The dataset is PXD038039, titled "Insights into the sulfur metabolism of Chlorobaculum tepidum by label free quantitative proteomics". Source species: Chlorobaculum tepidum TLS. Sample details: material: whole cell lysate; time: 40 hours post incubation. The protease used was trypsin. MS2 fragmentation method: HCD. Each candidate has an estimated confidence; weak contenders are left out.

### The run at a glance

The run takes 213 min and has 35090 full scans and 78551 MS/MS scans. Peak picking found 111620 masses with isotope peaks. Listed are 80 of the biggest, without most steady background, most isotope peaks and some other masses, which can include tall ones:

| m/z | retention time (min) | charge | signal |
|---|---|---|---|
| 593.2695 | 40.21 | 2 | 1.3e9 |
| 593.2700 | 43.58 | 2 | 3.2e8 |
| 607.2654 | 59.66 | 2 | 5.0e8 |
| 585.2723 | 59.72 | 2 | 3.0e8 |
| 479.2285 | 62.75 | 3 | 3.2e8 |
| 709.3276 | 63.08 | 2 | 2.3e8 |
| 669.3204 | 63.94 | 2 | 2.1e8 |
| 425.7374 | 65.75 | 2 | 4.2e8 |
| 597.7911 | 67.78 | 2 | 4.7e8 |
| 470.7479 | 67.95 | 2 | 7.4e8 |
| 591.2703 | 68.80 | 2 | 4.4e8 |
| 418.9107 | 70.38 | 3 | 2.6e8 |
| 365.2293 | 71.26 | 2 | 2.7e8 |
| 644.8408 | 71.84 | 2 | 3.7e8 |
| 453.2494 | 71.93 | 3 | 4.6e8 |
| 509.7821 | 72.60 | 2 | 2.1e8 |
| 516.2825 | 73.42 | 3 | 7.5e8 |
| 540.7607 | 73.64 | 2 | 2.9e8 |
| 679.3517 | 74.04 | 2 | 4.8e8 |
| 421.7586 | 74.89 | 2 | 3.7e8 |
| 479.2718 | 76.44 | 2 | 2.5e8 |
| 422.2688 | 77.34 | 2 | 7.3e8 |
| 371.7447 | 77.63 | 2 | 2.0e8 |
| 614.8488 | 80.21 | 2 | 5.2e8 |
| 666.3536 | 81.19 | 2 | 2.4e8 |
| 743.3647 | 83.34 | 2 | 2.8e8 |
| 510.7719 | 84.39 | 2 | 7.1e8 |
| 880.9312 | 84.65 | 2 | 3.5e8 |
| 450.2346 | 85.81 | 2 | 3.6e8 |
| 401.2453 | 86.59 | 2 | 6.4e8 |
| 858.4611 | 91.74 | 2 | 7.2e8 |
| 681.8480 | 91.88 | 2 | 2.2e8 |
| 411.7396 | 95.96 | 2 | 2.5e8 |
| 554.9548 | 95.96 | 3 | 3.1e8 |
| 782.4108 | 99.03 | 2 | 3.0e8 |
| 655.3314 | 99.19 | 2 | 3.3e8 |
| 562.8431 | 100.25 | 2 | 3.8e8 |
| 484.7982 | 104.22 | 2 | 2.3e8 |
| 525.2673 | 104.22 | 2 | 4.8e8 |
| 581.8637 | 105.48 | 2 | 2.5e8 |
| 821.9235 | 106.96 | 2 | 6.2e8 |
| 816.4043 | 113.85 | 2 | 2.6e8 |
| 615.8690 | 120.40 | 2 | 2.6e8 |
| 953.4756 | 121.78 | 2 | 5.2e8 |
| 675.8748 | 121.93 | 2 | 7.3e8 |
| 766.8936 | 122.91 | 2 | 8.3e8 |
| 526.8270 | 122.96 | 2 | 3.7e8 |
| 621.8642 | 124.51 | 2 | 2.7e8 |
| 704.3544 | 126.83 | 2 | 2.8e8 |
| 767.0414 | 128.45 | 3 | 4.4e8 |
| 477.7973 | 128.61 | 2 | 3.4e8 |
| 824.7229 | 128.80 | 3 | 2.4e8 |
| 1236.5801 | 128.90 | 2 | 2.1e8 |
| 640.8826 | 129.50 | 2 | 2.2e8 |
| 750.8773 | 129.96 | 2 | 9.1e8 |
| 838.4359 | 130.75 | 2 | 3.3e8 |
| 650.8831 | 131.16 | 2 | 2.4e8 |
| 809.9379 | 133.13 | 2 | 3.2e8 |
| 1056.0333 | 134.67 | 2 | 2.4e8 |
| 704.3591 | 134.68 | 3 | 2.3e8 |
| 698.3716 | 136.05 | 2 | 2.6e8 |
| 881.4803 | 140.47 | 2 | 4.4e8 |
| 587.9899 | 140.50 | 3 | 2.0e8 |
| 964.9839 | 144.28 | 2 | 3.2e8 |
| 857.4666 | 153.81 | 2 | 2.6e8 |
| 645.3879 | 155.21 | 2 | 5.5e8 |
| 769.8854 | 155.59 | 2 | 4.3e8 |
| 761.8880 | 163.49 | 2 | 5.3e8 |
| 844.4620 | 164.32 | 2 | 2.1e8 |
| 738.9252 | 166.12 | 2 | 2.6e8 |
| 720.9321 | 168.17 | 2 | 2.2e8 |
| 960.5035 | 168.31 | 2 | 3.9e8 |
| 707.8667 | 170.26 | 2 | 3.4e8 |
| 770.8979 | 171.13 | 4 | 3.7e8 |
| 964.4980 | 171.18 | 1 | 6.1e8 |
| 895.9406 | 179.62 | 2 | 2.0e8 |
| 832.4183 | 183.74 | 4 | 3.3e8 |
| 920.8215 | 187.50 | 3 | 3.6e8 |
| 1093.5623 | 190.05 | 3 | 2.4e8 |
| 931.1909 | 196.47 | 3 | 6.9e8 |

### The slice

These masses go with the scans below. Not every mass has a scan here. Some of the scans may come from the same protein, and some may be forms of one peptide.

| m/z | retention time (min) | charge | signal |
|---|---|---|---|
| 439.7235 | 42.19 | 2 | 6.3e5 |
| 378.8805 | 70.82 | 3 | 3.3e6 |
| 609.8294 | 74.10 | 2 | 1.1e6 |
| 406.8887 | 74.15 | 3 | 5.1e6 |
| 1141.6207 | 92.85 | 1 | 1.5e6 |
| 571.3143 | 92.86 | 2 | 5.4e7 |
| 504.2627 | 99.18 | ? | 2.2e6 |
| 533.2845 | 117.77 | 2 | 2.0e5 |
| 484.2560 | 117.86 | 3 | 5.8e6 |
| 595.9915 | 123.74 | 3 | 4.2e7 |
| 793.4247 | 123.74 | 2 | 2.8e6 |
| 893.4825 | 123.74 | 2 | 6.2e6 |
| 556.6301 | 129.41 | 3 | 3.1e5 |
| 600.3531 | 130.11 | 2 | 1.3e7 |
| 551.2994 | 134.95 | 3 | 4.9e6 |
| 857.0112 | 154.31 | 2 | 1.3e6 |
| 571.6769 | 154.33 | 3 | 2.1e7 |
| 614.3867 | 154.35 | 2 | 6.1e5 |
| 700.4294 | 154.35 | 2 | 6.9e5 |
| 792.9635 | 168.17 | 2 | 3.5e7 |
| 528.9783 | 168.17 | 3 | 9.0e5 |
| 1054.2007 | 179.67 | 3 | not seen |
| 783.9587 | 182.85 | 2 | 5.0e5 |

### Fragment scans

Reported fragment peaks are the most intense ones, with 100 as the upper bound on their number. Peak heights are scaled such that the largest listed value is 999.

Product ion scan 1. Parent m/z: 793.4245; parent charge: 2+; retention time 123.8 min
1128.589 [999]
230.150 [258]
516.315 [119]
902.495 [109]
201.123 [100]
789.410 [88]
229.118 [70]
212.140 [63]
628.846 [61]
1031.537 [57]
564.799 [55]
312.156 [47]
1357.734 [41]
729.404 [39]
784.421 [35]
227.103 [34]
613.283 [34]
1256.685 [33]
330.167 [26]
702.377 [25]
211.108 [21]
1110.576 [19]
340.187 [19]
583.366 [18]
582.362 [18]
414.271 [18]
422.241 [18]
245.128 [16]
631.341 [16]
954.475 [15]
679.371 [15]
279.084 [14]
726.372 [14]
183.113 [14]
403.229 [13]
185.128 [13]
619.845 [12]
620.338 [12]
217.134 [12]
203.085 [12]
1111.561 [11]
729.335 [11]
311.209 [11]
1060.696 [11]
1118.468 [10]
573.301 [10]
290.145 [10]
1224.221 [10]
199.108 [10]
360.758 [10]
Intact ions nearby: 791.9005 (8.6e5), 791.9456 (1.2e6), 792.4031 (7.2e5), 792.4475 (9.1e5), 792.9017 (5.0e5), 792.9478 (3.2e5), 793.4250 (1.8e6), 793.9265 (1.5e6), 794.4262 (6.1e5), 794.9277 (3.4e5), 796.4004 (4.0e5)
Sequence: EVTKPELSADILDR
Probability correct: 0.99
Other candidates: none found
Protein: Cell shape-determining protein MreB (mreB-1, Q8KEY5)
Identified fragments:
internal-PE-CO 199.11
a2 201.12
b2-H2O 211.11
internal-TK-H2O 212.14
internal-PE 227.10
b2 229.12
internal-TK 230.15
y2 290.15
b3-H2O 312.16
b3 330.17
internal-PEL 340.19
y3 403.23
y4 516.32
y10^2 564.80
internal-PELSAD 613.28
y11-H2O^2 619.85
y11-NH3^2 620.34
y11^2 628.85
y5 631.34
y12^2 679.37
y6 702.38
prec-H2O^2 784.42
y7 789.41
y8 902.50
y9 1031.54
y10-H2O 1110.58
y10-NH3 1111.56
y10 1128.59
y11 1256.69
y12 1357.73

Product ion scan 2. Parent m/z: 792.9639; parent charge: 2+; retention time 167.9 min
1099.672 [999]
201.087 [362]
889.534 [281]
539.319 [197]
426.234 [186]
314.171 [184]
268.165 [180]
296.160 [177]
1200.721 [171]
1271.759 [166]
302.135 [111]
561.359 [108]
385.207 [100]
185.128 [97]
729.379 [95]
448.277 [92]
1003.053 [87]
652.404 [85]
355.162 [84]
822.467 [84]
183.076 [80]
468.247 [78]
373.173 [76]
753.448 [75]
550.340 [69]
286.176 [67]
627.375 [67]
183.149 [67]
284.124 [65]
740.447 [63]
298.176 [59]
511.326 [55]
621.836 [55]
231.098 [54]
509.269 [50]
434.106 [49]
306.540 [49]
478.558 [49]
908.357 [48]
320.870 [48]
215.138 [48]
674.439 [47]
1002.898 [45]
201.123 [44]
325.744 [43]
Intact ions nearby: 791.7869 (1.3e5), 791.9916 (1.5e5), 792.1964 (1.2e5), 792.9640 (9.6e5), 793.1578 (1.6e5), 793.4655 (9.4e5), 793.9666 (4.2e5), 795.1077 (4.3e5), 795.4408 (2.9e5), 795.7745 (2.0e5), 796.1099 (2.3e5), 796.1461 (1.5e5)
Sequence: EAIATPISQIITSIK
Probability correct: 0.99
Other candidates: none found
Protein: Cell shape-determining protein MreB (mreB-1, Q8KEY5)
Identified fragments:
b2-H2O 183.08
internal-AI 185.13
b2 201.09
internal-IS 201.12
internal-IT 215.14
a3 286.18
b3-H2O 296.16
internal-PIS 298.18
b3 314.17
b4 385.21
internal-PISQ 426.23
y4 448.28
b5-H2O 468.25
internal-PISQI 539.32
y10^2 550.34
y5 561.36
y12-H2O^2 627.38
internal-PISQII 652.40
y6 674.44
y8 889.53
y10 1099.67
y11 1200.72
y12 1271.76

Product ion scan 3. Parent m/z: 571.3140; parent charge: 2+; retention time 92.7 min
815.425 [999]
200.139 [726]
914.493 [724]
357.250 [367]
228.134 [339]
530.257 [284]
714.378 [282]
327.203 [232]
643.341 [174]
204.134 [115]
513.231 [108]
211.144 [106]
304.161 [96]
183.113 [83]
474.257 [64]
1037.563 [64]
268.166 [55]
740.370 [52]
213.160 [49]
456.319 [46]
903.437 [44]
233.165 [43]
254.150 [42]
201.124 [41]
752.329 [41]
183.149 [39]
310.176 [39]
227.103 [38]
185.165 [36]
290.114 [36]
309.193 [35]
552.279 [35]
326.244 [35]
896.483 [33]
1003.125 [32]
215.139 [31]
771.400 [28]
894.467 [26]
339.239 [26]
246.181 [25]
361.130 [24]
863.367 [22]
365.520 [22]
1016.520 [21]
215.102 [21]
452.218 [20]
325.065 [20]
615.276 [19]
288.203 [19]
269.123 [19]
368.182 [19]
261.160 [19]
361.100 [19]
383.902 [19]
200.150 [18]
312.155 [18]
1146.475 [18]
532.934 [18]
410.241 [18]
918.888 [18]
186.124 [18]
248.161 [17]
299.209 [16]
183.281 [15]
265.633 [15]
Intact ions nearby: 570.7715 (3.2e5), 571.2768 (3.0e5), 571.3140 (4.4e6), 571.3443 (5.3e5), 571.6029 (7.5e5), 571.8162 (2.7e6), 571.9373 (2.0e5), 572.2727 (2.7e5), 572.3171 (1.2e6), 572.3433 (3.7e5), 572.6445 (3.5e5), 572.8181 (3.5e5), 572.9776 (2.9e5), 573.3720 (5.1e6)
Sequence: NLVTALPEER
Probability correct: 0.99
Other candidates: none found
Protein: Cell shape-determining protein MreB (mreB-1, Q8KEY5)
Identified fragments:
internal-VT-H2O 183.11
internal-LP-CO 183.15
internal-LV-CO 185.17
a2 200.14
internal-VT 201.12
internal-LP 211.14
internal-LV 213.16
internal-PE 227.10
b2 228.13
a3 299.21
y2 304.16
b3-H2O 309.19
b3-NH3 310.18
b3 327.20
b4-H2O 410.24
y4-NH3 513.23
y4 530.26
y5 643.34
y6 714.38
y7 815.43
y8-H2O 896.48
y8 914.49

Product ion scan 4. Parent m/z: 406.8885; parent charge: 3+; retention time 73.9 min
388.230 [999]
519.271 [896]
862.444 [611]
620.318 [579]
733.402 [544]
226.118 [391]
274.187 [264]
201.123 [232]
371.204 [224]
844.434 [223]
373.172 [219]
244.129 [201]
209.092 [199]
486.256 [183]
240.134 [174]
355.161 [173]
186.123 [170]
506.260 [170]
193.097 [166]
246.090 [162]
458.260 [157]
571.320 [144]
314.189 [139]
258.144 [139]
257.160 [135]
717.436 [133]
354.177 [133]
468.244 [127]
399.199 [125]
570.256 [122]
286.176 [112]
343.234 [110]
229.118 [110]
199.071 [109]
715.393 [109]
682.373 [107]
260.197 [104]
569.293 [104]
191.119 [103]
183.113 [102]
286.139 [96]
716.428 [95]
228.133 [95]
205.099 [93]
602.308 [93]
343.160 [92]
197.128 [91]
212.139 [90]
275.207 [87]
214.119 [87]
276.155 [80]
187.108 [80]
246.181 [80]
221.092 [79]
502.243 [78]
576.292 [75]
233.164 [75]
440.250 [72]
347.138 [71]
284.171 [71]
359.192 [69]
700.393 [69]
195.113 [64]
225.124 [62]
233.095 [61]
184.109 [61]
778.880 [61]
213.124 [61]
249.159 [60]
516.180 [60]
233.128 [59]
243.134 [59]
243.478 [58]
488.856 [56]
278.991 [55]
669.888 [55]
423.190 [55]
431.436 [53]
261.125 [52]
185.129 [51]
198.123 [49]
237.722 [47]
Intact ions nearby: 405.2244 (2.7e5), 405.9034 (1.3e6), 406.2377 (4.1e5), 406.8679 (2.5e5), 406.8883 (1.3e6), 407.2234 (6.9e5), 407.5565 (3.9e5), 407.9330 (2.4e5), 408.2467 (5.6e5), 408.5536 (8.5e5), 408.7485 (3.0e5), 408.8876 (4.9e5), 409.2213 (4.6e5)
Sequence: LDKELTMNVR
Probability correct: 0.99
Other candidates: none found
Protein: Cell shape-determining protein MreB (mreB-1, Q8KEY5)
Identified fragments:
internal-NV-CO 186.12
a2 201.12
internal-TM-CO 205.10
internal-NV 214.12
internal-EL-H2O 225.12
b2 229.12
internal-TM 233.10
internal-KE-H2O 240.13
internal-EL 243.13
internal-DK 244.13
internal-MN 246.09
y2-NH3 257.16
internal-KE 258.14
y2 274.19
internal-TMN 347.14
internal-DKE-H2O 355.16
y3-NH3 371.20
internal-DKE 373.17
y3 388.23
a4 458.26
b4-H2O 468.24
b4 486.26
y4-NH3 502.24
y4 519.27
y5-H2O 602.31
y5 620.32
b6-H2O 682.37
b6 700.39
y6-H2O 715.39
y6 733.40
y7-H2O 844.43
y7 862.44

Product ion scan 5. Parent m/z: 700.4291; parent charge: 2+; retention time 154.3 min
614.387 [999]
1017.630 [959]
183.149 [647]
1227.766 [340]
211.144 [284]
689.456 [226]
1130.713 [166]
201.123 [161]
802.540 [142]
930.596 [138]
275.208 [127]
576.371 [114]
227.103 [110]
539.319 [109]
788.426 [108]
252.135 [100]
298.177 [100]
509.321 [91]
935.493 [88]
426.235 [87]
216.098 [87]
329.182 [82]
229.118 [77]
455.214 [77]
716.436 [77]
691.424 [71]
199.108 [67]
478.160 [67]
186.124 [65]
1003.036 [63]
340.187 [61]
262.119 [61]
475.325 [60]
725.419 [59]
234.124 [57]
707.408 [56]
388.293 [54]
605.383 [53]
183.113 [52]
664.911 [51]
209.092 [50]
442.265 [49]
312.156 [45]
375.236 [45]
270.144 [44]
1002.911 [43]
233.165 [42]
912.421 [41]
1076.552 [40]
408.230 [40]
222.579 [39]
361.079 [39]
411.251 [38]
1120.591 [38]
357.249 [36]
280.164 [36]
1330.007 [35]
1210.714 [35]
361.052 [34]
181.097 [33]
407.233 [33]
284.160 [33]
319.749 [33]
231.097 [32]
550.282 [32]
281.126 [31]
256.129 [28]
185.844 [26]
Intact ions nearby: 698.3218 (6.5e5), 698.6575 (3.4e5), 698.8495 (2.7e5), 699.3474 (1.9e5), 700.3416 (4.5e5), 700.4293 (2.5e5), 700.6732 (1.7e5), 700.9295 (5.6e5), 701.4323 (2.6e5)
Sequence: ATPISQIITSIKK
Probability correct: 0.99
Other candidates: none found
Protein: Cell shape-determining protein MreB (mreB-1, Q8KEY5)
Identified fragments:
internal-TP-H2O 181.10
internal-IS-H2O 183.11
internal-PI-CO 183.15
internal-TP 199.11
internal-IS 201.12
internal-PI 211.14
internal-SQ 216.10
b3-H2O 252.14
b3 270.14
y2 275.21
internal-PIS-H2O 280.16
internal-PIS 298.18
internal-ISQ 329.18
y3 388.29
internal-PISQ 426.24
internal-ISQI 442.27
y4 475.33
y9^2 509.32
internal-PISQI 539.32
y5 576.37
y11-H2O^2 605.38
y11^2 614.39
y12^2 664.91
y6 689.46
prec-H2O^2 691.42
y7 802.54
y8 930.60
y9 1017.63
y10 1130.71
y11 1227.77

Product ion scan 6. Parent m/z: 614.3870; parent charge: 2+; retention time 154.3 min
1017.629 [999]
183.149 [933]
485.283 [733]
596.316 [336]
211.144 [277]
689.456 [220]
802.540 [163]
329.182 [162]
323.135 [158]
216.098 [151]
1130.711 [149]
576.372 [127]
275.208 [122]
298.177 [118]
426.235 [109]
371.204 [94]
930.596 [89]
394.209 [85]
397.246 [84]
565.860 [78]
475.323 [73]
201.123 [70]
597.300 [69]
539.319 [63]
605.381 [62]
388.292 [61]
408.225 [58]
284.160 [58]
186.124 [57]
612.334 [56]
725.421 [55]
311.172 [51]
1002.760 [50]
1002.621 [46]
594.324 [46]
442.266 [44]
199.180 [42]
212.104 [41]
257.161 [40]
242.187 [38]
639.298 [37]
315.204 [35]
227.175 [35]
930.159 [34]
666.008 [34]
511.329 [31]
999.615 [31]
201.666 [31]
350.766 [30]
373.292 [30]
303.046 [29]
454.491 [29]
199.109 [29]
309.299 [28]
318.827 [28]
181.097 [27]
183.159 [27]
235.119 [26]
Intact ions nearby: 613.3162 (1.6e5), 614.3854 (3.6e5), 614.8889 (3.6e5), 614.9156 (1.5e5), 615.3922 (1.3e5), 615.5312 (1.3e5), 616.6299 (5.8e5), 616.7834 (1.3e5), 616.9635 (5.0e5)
Against scan 5, the neutral mass is about 172.08 Da lighter. The two peak together, so the shorter may have broken off the longer in the ion source. The peaks in common include that scan's y3, y4, y5, y6, y7, y8, y9 and y10.
Sequence: PISQIITSIKK
Probability correct: 0.99
Other candidates: none found
Protein: Cell shape-determining protein MreB (mreB-1, Q8KEY5)
Identified fragments:
a2 183.15
internal-II-CO 199.18
internal-IS 201.12
b2 211.14
internal-SQ 216.10
internal-II 227.18
internal-IK 242.19
y2 275.21
b3 298.18
internal-ISQ-H2O 311.17
internal-ISQ 329.18
y3 388.29
b4-H2O 408.23
b4 426.24
internal-ISQI 442.27
y4 475.32
b5 539.32
y10^2 565.86
y5 576.37
prec-H2O^2 605.38
y6 689.46
y7 802.54
y8 930.60
y9-H2O 999.62
y9 1017.63
y10 1130.71

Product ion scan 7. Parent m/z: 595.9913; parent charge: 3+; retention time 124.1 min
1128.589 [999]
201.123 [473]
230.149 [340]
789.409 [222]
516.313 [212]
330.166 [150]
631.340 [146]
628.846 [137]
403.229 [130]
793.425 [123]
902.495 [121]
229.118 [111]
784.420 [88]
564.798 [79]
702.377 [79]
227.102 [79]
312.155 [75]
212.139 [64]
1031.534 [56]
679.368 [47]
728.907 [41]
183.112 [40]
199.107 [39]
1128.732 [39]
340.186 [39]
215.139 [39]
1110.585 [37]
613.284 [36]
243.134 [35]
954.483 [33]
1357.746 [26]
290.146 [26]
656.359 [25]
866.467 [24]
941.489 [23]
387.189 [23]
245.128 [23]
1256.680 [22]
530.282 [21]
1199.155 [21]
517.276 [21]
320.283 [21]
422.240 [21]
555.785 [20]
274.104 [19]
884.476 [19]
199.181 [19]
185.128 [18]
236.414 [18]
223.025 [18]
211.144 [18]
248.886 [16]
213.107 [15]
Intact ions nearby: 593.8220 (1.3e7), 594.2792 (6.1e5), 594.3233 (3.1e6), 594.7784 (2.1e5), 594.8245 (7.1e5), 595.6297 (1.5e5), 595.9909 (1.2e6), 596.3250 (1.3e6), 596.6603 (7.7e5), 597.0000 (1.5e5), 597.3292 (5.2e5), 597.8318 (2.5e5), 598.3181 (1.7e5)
Against scan 1, this peptide measures about 200.12 Da heavier. The two peak together, so the shorter may have broken off the longer in the ion source. Shared peaks include scan 1's y7, y8, y9, y10, y10^2, y11, y11^2 and y12^2. Moved by the same mass: scan 1's b3 to 530.28 (b5 here).
Sequence: SLEVTKPELSADILDR
Probability correct: 0.99
Other candidates: none found
Protein: Cell shape-determining protein MreB (mreB-1, Q8KEY5)
Identified fragments:
b2-H2O 183.11
internal-PE-CO 199.11
b2 201.12
internal-TK-H2O 212.14
internal-LE-CO 215.14
internal-PE 227.10
internal-EV 229.12
internal-TK 230.15
internal-LE 243.13
internal-SAD 274.10
y2 290.15
b3-H2O 312.16
b3 330.17
internal-PEL 340.19
internal-LSAD 387.19
y3 403.23
y4 516.31
b5 530.28
y10^2 564.80
internal-PELSAD 613.28
y11^2 628.85
y5 631.34
y12^2 679.37
y6 702.38
y13^2 728.91
y14-H2O^2 784.42
y7 789.41
y14^2 793.43
b8-H2O 866.47
b8 884.48
y8 902.50
y9 1031.53
y10-H2O 1110.59
y10 1128.59
y11 1256.68

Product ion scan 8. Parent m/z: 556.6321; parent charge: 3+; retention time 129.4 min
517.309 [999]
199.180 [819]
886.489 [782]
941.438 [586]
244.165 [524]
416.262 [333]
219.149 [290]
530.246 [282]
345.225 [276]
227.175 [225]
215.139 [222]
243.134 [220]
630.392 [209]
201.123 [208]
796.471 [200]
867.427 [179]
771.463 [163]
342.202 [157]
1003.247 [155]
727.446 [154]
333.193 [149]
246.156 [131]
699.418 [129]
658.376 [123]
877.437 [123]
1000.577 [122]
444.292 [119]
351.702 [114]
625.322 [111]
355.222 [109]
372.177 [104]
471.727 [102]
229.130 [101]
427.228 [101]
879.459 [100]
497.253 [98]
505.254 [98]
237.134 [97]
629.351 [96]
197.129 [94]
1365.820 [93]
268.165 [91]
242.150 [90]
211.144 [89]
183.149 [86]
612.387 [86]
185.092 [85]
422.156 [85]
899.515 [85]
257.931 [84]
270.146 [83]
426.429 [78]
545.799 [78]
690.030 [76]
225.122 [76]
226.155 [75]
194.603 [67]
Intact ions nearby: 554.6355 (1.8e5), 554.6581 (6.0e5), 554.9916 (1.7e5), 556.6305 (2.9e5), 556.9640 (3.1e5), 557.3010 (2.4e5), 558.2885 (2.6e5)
Sequence: LM(ox)VHISEDPLTAVAR
Probability correct: 0.99
Other candidates: none found
Protein: Cell shape-determining protein MreB (mreB-1, Q8KEY5)
Identified fragments:
b2-CH4SO 197.13
y2-NH3 229.13
internal-AVA 242.15
y2 246.16
y3 345.23
y7-H2O^2 355.22
y4 416.26
b4 497.25
y5 517.31
y6-H2O 612.39
y6 630.39
y7 727.45
b8-CH4SO 877.44
b8 941.44
Probable second peptide in the scan: IIDLTEALPK, charge 2, m/z 556.83; its peaks: b2 227.18, y2 244.17, b3 342.20, y6 658.38, y7 771.46, y8 886.49

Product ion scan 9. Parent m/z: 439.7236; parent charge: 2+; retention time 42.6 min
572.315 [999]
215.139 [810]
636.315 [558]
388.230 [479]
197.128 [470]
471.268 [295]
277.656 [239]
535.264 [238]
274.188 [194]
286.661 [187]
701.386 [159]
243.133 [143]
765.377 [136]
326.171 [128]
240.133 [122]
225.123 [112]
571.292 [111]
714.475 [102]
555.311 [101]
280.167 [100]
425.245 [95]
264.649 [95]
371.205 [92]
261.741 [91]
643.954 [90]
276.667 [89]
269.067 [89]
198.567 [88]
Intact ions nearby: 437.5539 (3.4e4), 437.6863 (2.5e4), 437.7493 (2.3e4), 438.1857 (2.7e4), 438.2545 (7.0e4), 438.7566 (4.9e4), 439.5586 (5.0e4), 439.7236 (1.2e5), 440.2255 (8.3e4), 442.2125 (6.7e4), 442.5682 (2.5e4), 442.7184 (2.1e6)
Sequence: ELTM(ox)NVR
Probability correct: 0.99
Other candidates: none found
Protein: Cell shape-determining protein MreB (mreB-1, Q8KEY5)
Identified fragments:
a2 215.14
b2-H2O 225.12
b2 243.13
y2 274.19
b3-H2O 326.17
y3-NH3 371.21
y3 388.23
y4-CH4SO 471.27
y4 535.26
y5-CH4SO 572.32
y5 636.32

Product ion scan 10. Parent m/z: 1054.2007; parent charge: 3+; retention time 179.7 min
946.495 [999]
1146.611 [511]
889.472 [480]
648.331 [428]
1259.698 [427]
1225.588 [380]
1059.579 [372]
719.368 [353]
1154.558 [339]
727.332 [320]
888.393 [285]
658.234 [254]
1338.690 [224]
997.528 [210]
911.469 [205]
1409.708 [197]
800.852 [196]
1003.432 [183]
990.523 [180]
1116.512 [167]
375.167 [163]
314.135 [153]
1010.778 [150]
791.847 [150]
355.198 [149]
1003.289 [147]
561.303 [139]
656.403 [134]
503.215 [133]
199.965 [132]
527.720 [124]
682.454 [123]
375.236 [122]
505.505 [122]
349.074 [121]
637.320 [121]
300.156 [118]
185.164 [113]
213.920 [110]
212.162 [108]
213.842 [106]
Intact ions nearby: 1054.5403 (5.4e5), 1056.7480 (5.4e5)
Sequence: EPMGNM(ox)IVDIGGGTTEIAVISLGGIASGESLR
Probability correct: 0.60
Other candidates: EPM(ox)GNMIVDIGGGTTEIAVISLGGIASGESLR, 0.30
Protein: Cell shape-determining protein MreB (mreB-1, Q8KEY5)
Identified fragments under the best match:
internal-NM(ox)I 375.17
y3 375.24
y5 561.30
y6 648.33
b6-H2O 658.23
y7 719.37
b8 888.39
y9 889.47
y10 946.50
b9 1003.43
y11 1059.58
b10 1116.51
y12 1146.61
y13 1259.70

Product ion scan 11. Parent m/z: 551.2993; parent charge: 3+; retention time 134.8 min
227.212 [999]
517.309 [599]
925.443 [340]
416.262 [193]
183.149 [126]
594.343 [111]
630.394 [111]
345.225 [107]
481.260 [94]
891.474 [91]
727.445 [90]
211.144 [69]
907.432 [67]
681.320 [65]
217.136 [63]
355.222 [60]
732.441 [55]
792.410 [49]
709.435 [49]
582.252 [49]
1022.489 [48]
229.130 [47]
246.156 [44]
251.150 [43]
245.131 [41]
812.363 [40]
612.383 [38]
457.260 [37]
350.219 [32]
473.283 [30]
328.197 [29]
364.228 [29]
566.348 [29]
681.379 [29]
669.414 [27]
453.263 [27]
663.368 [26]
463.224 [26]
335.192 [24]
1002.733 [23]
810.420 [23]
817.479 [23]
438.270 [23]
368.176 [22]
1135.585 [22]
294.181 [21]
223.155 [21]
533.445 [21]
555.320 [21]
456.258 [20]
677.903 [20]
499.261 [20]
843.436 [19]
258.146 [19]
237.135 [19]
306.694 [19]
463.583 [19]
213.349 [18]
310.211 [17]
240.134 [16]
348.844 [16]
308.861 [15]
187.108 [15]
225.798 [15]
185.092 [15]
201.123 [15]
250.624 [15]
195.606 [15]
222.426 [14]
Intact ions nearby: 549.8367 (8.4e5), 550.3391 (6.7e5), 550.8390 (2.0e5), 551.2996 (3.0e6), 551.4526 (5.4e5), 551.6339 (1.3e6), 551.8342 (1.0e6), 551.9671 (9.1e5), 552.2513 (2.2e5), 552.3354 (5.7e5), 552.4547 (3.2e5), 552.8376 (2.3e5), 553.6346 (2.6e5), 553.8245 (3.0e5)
Compared with scan 8, this peptide measures about 16.00 Da lighter. The peaks in common include scan 8's y2, y3, y4, y5, y6 and y7. Moved by the same mass: scan 8's b4 to 481.26, b8 to 925.44.
Sequence: LMVHISEDPLTAVAR
Probability correct: 0.99
Other candidates: none found
Protein: Cell shape-determining protein MreB (mreB-1, Q8KEY5)
Identified fragments:
internal-PL-CO 183.15
internal-IS 201.12
internal-PL 211.14
a2 217.14
internal-HI-CO 223.16
y2-NH3 229.13
internal-VH 237.14
b2 245.13
y2 246.16
internal-HI 251.15
y6-H2O^2 306.69
y3-NH3 328.20
y3 345.23
internal-VHI 350.22
y7-H2O^2 355.22
y7^2 364.23
internal-MVH 368.18
y4 416.26
a4 453.26
b8^2 463.22
b4 481.26
y5 517.31
a5 566.35
b5 594.34
y6-H2O 612.38
y6 630.39
b6-H2O 663.37
b6 681.38
y7-H2O 709.44
y7 727.45
b7-H2O 792.41
b7 810.42
b8-H2O 907.43
b8 925.44
b9 1022.49
b10 1135.59

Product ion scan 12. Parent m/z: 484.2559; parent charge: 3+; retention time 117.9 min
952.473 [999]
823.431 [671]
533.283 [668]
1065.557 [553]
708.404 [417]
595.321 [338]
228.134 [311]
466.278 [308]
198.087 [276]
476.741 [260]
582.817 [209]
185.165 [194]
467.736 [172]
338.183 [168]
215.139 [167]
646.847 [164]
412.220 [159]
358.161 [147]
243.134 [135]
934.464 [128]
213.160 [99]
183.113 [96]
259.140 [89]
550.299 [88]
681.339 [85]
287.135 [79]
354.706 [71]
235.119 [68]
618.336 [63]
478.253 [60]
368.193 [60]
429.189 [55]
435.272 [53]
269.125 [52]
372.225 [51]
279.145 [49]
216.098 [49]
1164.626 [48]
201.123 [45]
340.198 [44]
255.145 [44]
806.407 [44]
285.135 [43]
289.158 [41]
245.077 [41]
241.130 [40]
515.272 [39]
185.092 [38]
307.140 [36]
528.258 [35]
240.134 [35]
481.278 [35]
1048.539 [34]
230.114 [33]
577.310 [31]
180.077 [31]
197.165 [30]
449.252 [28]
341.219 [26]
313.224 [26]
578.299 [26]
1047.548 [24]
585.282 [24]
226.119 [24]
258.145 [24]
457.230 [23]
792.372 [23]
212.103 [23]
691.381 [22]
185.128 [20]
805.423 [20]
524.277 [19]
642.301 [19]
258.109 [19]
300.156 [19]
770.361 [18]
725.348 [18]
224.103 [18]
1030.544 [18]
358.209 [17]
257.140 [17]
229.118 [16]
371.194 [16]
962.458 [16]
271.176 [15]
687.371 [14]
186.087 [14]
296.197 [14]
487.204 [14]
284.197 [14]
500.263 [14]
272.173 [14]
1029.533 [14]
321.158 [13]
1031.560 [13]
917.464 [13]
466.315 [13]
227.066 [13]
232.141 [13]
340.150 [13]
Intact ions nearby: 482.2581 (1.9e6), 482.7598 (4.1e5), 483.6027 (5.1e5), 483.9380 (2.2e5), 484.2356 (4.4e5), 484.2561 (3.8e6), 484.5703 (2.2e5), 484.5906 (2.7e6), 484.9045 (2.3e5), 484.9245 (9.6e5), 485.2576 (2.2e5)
Sequence: GTGAVLEDLEKYR
Probability correct: 0.99
Other candidates: none found
Protein: Cell shape-determining protein MreB (mreB-1, Q8KEY5)
Identified fragments:
internal-VL-CO 185.17
b3-H2O 198.09
internal-DL-CO 201.12
internal-TGA-H2O 212.10
internal-VL 213.16
internal-LE-CO 215.14
b3 216.10
internal-ED-H2O 227.07
internal-GAV 228.13
internal-DL 229.12
internal-TGA 230.11
internal-EK-H2O 240.13
internal-LE 243.13
internal-ED 245.08
internal-EK 258.15
a4 259.14
b4-H2O 269.13
internal-AVL 284.20
b4 287.14
y4-H2O^2 289.16
y2-NH3 321.16
y2 338.18
internal-LED-H2O 340.15
internal-GAVL 341.22
y5^2 354.71
internal-LED 358.16
b5-H2O 368.19
y6^2 412.22
y3-NH3 449.25
internal-VLED 457.23
y3 466.28
y7-H2O^2 467.74
y7^2 476.74
prec-H2O^3 478.25
b6-H2O 481.28
internal-EDLE 487.20
y8-H2O^2 524.28
y8^2 533.28
y4-H2O 577.31
y4-NH3 578.30
y9^2 582.82
y4 595.32
y10^2 618.34
y11^2 646.85
y5-NH3 691.38
y5 708.40
b8-H2O 725.35
y6-H2O 805.42
y6-NH3 806.41
y6 823.43
y7-H2O 934.46
y7 952.47
y8-H2O 1047.55
y8-NH3 1048.54
y8 1065.56
y9 1164.63

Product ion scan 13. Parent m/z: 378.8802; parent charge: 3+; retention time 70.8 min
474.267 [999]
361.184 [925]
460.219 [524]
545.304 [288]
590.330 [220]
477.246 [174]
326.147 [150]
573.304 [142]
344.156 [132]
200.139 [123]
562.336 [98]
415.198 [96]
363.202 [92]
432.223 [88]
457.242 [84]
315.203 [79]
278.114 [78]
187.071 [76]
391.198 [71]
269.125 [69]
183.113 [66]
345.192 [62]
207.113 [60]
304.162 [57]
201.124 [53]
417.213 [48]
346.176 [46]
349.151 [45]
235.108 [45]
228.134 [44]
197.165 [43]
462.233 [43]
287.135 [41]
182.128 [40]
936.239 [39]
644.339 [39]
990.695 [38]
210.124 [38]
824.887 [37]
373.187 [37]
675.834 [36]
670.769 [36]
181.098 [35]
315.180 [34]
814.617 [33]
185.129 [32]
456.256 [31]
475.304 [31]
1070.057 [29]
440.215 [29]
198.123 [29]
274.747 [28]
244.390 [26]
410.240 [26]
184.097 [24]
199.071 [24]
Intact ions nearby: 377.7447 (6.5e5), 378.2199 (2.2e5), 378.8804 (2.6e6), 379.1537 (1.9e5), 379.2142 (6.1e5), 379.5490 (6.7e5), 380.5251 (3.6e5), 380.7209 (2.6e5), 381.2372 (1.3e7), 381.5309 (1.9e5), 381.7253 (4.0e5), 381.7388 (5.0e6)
Sequence: KAYNLAIGER
Probability correct: 0.99
Other candidates: none found
Protein: Cell shape-determining protein MreB (mreB-1, Q8KEY5)
Identified fragments:
y3^2 181.10
b2-H2O 182.13
b2-NH3 183.11
internal-LA 185.13
internal-GE 187.07
b2 200.14
internal-AY-CO 207.11
internal-NL 228.13
internal-AY 235.11
internal-YN 278.11
y2-NH3 287.14
y2 304.16
y3-NH3 344.16
b3-H2O 345.19
b3-NH3 346.18
internal-AYN 349.15
y3 361.18
b3 363.20
internal-YNL 391.20
y4-H2O 456.26
y4-NH3 457.24
b4-NH3 460.22
internal-AYNL 462.23
y4 474.27
b4 477.25
y5 545.30
a5 562.34
b5-NH3 573.30
b5 590.33
b6-NH3 644.34

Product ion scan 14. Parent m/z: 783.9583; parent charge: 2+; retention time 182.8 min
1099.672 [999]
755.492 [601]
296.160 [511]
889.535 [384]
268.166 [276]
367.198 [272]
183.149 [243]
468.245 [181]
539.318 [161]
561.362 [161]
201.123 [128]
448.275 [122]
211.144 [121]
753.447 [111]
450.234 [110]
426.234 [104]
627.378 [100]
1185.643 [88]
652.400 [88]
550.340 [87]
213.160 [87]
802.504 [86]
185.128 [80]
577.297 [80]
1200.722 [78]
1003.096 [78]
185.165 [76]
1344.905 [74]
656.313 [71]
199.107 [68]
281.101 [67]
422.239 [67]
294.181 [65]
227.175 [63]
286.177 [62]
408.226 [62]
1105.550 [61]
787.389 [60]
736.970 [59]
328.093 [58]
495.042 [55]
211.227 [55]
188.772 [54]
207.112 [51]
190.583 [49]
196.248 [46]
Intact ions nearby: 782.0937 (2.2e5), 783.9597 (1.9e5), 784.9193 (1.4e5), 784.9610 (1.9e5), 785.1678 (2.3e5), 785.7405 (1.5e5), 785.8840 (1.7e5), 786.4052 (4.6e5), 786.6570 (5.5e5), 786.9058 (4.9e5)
Compared with scan 2, the neutral mass is about 18.01 Da lighter. The peaks in common include that scan's y4, y5, y8, y10, y10^2 and y11. Moved by the same mass: that scan's b3 to 296.16, b4 to 367.20.
Sequence: (pyro)-EAIATPISQIITSIK
Probability correct: 0.75
Other candidates: another sequence or form, 0.25
Protein: Cell shape-determining protein MreB (mreB-1, Q8KEY5), if the peptide is right
Identified fragments:
internal-PI-CO 183.15
internal-AI 185.13
internal-TP 199.11
internal-IS 201.12
internal-PI 211.14
internal-II 227.18
a3 268.17
internal-IAT 286.18
b3 296.16
b4 367.20
internal-PISQ 426.23
y4 448.28
b5-H2O 450.23
b5 468.25
internal-PISQI 539.32
y10^2 550.34
y5 561.36
y12-H2O^2 627.38
internal-PISQII 652.40
y7 802.50
y8 889.54
y10 1099.67
y11 1200.72

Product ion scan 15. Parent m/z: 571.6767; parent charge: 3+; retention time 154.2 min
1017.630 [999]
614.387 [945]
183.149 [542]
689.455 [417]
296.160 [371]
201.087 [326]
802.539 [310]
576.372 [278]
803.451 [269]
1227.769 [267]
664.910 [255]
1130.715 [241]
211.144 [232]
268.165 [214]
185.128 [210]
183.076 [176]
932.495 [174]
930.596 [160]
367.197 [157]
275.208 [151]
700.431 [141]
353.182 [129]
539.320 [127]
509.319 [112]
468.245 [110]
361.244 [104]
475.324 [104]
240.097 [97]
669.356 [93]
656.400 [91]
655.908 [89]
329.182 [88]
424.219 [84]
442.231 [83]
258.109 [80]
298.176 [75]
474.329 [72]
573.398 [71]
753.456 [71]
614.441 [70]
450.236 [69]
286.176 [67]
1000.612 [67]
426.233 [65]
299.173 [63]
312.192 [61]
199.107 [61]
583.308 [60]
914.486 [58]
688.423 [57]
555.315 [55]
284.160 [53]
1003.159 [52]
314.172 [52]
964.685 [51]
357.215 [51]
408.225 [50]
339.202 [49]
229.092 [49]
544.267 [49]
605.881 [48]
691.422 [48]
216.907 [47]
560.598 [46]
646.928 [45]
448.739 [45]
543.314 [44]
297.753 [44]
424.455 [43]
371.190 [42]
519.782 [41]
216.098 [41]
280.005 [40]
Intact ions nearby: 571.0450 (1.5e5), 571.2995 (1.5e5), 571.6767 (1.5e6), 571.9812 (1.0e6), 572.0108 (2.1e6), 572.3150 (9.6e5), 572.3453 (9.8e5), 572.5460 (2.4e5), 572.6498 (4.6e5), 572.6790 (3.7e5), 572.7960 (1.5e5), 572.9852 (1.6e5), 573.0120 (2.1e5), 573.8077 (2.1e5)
Against scan 2, the neutral mass is about 128.10 Da heavier. Recurring here: scan 2's b2 and b3. Moved by the same mass: that scan's y4 to 576.37 (y5 here), y5 to 689.46 (y6 here), y6 to 802.54 (y7 here), y8 to 1017.63 (y9 here), y10 to 1227.77 (y11 here).
Sequence: EAIATPISQIITSIKK
Probability correct: 0.99
Other candidates: none found
Protein: Cell shape-determining protein MreB (mreB-1, Q8KEY5)
Identified fragments:
b2-H2O 183.08
internal-PI-CO 183.15
internal-AI 185.13
internal-TP 199.11
b2 201.09
internal-PI 211.14
internal-SQ 216.10
y2 275.21
a3 286.18
b3-H2O 296.16
internal-PIS 298.18
internal-TPI 312.19
b3 314.17
internal-ISQ 329.18
internal-AIAT 357.22
b4-H2O 367.20
internal-PISQ 426.23
b5-H2O 468.25
y4 475.32
y9^2 509.32
internal-PISQI 539.32
a6 555.32
y5 576.37
b6 583.31
y11^2 614.39
y12-H2O^2 655.91
y12-NH3^2 656.40
y12^2 664.91
y6 689.46
y13-H2O^2 691.42
y13^2 700.43
y7 802.54
y8 930.60
y9-NH3 1000.61
y9 1017.63
y10 1130.72
y11 1227.77

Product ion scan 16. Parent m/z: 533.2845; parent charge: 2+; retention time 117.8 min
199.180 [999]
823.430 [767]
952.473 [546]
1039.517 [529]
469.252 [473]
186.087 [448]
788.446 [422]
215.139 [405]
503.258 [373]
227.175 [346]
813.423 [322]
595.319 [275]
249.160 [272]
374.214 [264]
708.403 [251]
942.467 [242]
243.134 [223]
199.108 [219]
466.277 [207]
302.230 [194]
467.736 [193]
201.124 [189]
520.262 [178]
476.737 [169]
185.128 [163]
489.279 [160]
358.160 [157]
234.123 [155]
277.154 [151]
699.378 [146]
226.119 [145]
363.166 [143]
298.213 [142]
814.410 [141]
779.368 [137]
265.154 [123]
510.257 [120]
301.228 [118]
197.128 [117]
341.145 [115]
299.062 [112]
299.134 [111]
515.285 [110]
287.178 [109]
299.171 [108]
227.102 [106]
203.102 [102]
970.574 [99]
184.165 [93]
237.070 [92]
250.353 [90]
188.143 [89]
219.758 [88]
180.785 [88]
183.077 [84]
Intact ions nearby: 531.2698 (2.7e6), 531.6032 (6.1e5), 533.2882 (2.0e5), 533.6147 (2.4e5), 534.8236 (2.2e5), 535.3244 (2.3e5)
Compared with scan 12, this peptide measures about 385.19 Da lighter. Shared peaks include scan 12's y3, y4, y5, y6, y7 and y7^2.
Sequence: LEDLEKYR
Probability correct: 0.99
Other candidates: none found
Protein: Cell shape-determining protein MreB (mreB-1, Q8KEY5)
Identified fragments:
a2 215.14
b2 243.13
b3 358.16
y3 466.28
y7-H2O^2 467.74
y7^2 476.74
y4 595.32
y5 708.40
y6 823.43
y7 952.47

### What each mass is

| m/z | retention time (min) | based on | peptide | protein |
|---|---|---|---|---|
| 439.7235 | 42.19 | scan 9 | ELTM(ox)NVR | mreB-1 |
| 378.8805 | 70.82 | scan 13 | KAYNLAIGER | mreB-1 |
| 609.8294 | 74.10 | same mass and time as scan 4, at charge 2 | LDKELTMNVR | mreB-1 |
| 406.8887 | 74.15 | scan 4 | LDKELTMNVR | mreB-1 |
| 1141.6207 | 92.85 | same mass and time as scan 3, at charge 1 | NLVTALPEER | mreB-1 |
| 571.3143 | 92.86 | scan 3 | NLVTALPEER | mreB-1 |
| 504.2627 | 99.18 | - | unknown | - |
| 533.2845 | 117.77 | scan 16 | LEDLEKYR | mreB-1 |
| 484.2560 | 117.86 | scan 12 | GTGAVLEDLEKYR | mreB-1 |
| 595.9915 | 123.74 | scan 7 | SLEVTKPELSADILDR | mreB-1 |
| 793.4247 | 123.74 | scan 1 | EVTKPELSADILDR | mreB-1 |
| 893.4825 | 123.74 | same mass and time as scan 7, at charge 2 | SLEVTKPELSADILDR | mreB-1 |
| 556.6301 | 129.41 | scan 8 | LM(ox)VHISEDPLTAVAR | mreB-1 |
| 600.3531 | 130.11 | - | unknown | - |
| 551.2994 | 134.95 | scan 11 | LMVHISEDPLTAVAR | mreB-1 |
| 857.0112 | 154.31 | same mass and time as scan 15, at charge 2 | EAIATPISQIITSIKK | mreB-1 |
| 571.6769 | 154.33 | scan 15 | EAIATPISQIITSIKK | mreB-1 |
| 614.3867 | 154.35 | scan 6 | PISQIITSIKK | mreB-1 |
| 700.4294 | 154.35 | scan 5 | ATPISQIITSIKK | mreB-1 |
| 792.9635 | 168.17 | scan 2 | EAIATPISQIITSIK | mreB-1 |
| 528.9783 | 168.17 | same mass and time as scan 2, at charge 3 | EAIATPISQIITSIK | mreB-1 |
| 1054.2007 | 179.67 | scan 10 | EPMGNM(ox)IVDIGGGTTEIAVISLGGIASGESLR (site uncertain) | mreB-1 |
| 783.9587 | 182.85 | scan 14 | (pyro)-EAIATPISQIITSIK (uncertain) | mreB-1, if the peptide is right |

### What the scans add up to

- Scans 1, 2, 3, 4, 5, 6, 7, 8, 9, 10, 11, 12, 13, 15 and 16: 14 peptides of Cell shape-determining protein MreB (mreB-1, Q8KEY5). These scans cover residues 150-181, 197-206, 221-230, 233-242, 251-282 and 306-333 of its 342 residues. Scan 14 may belong here too.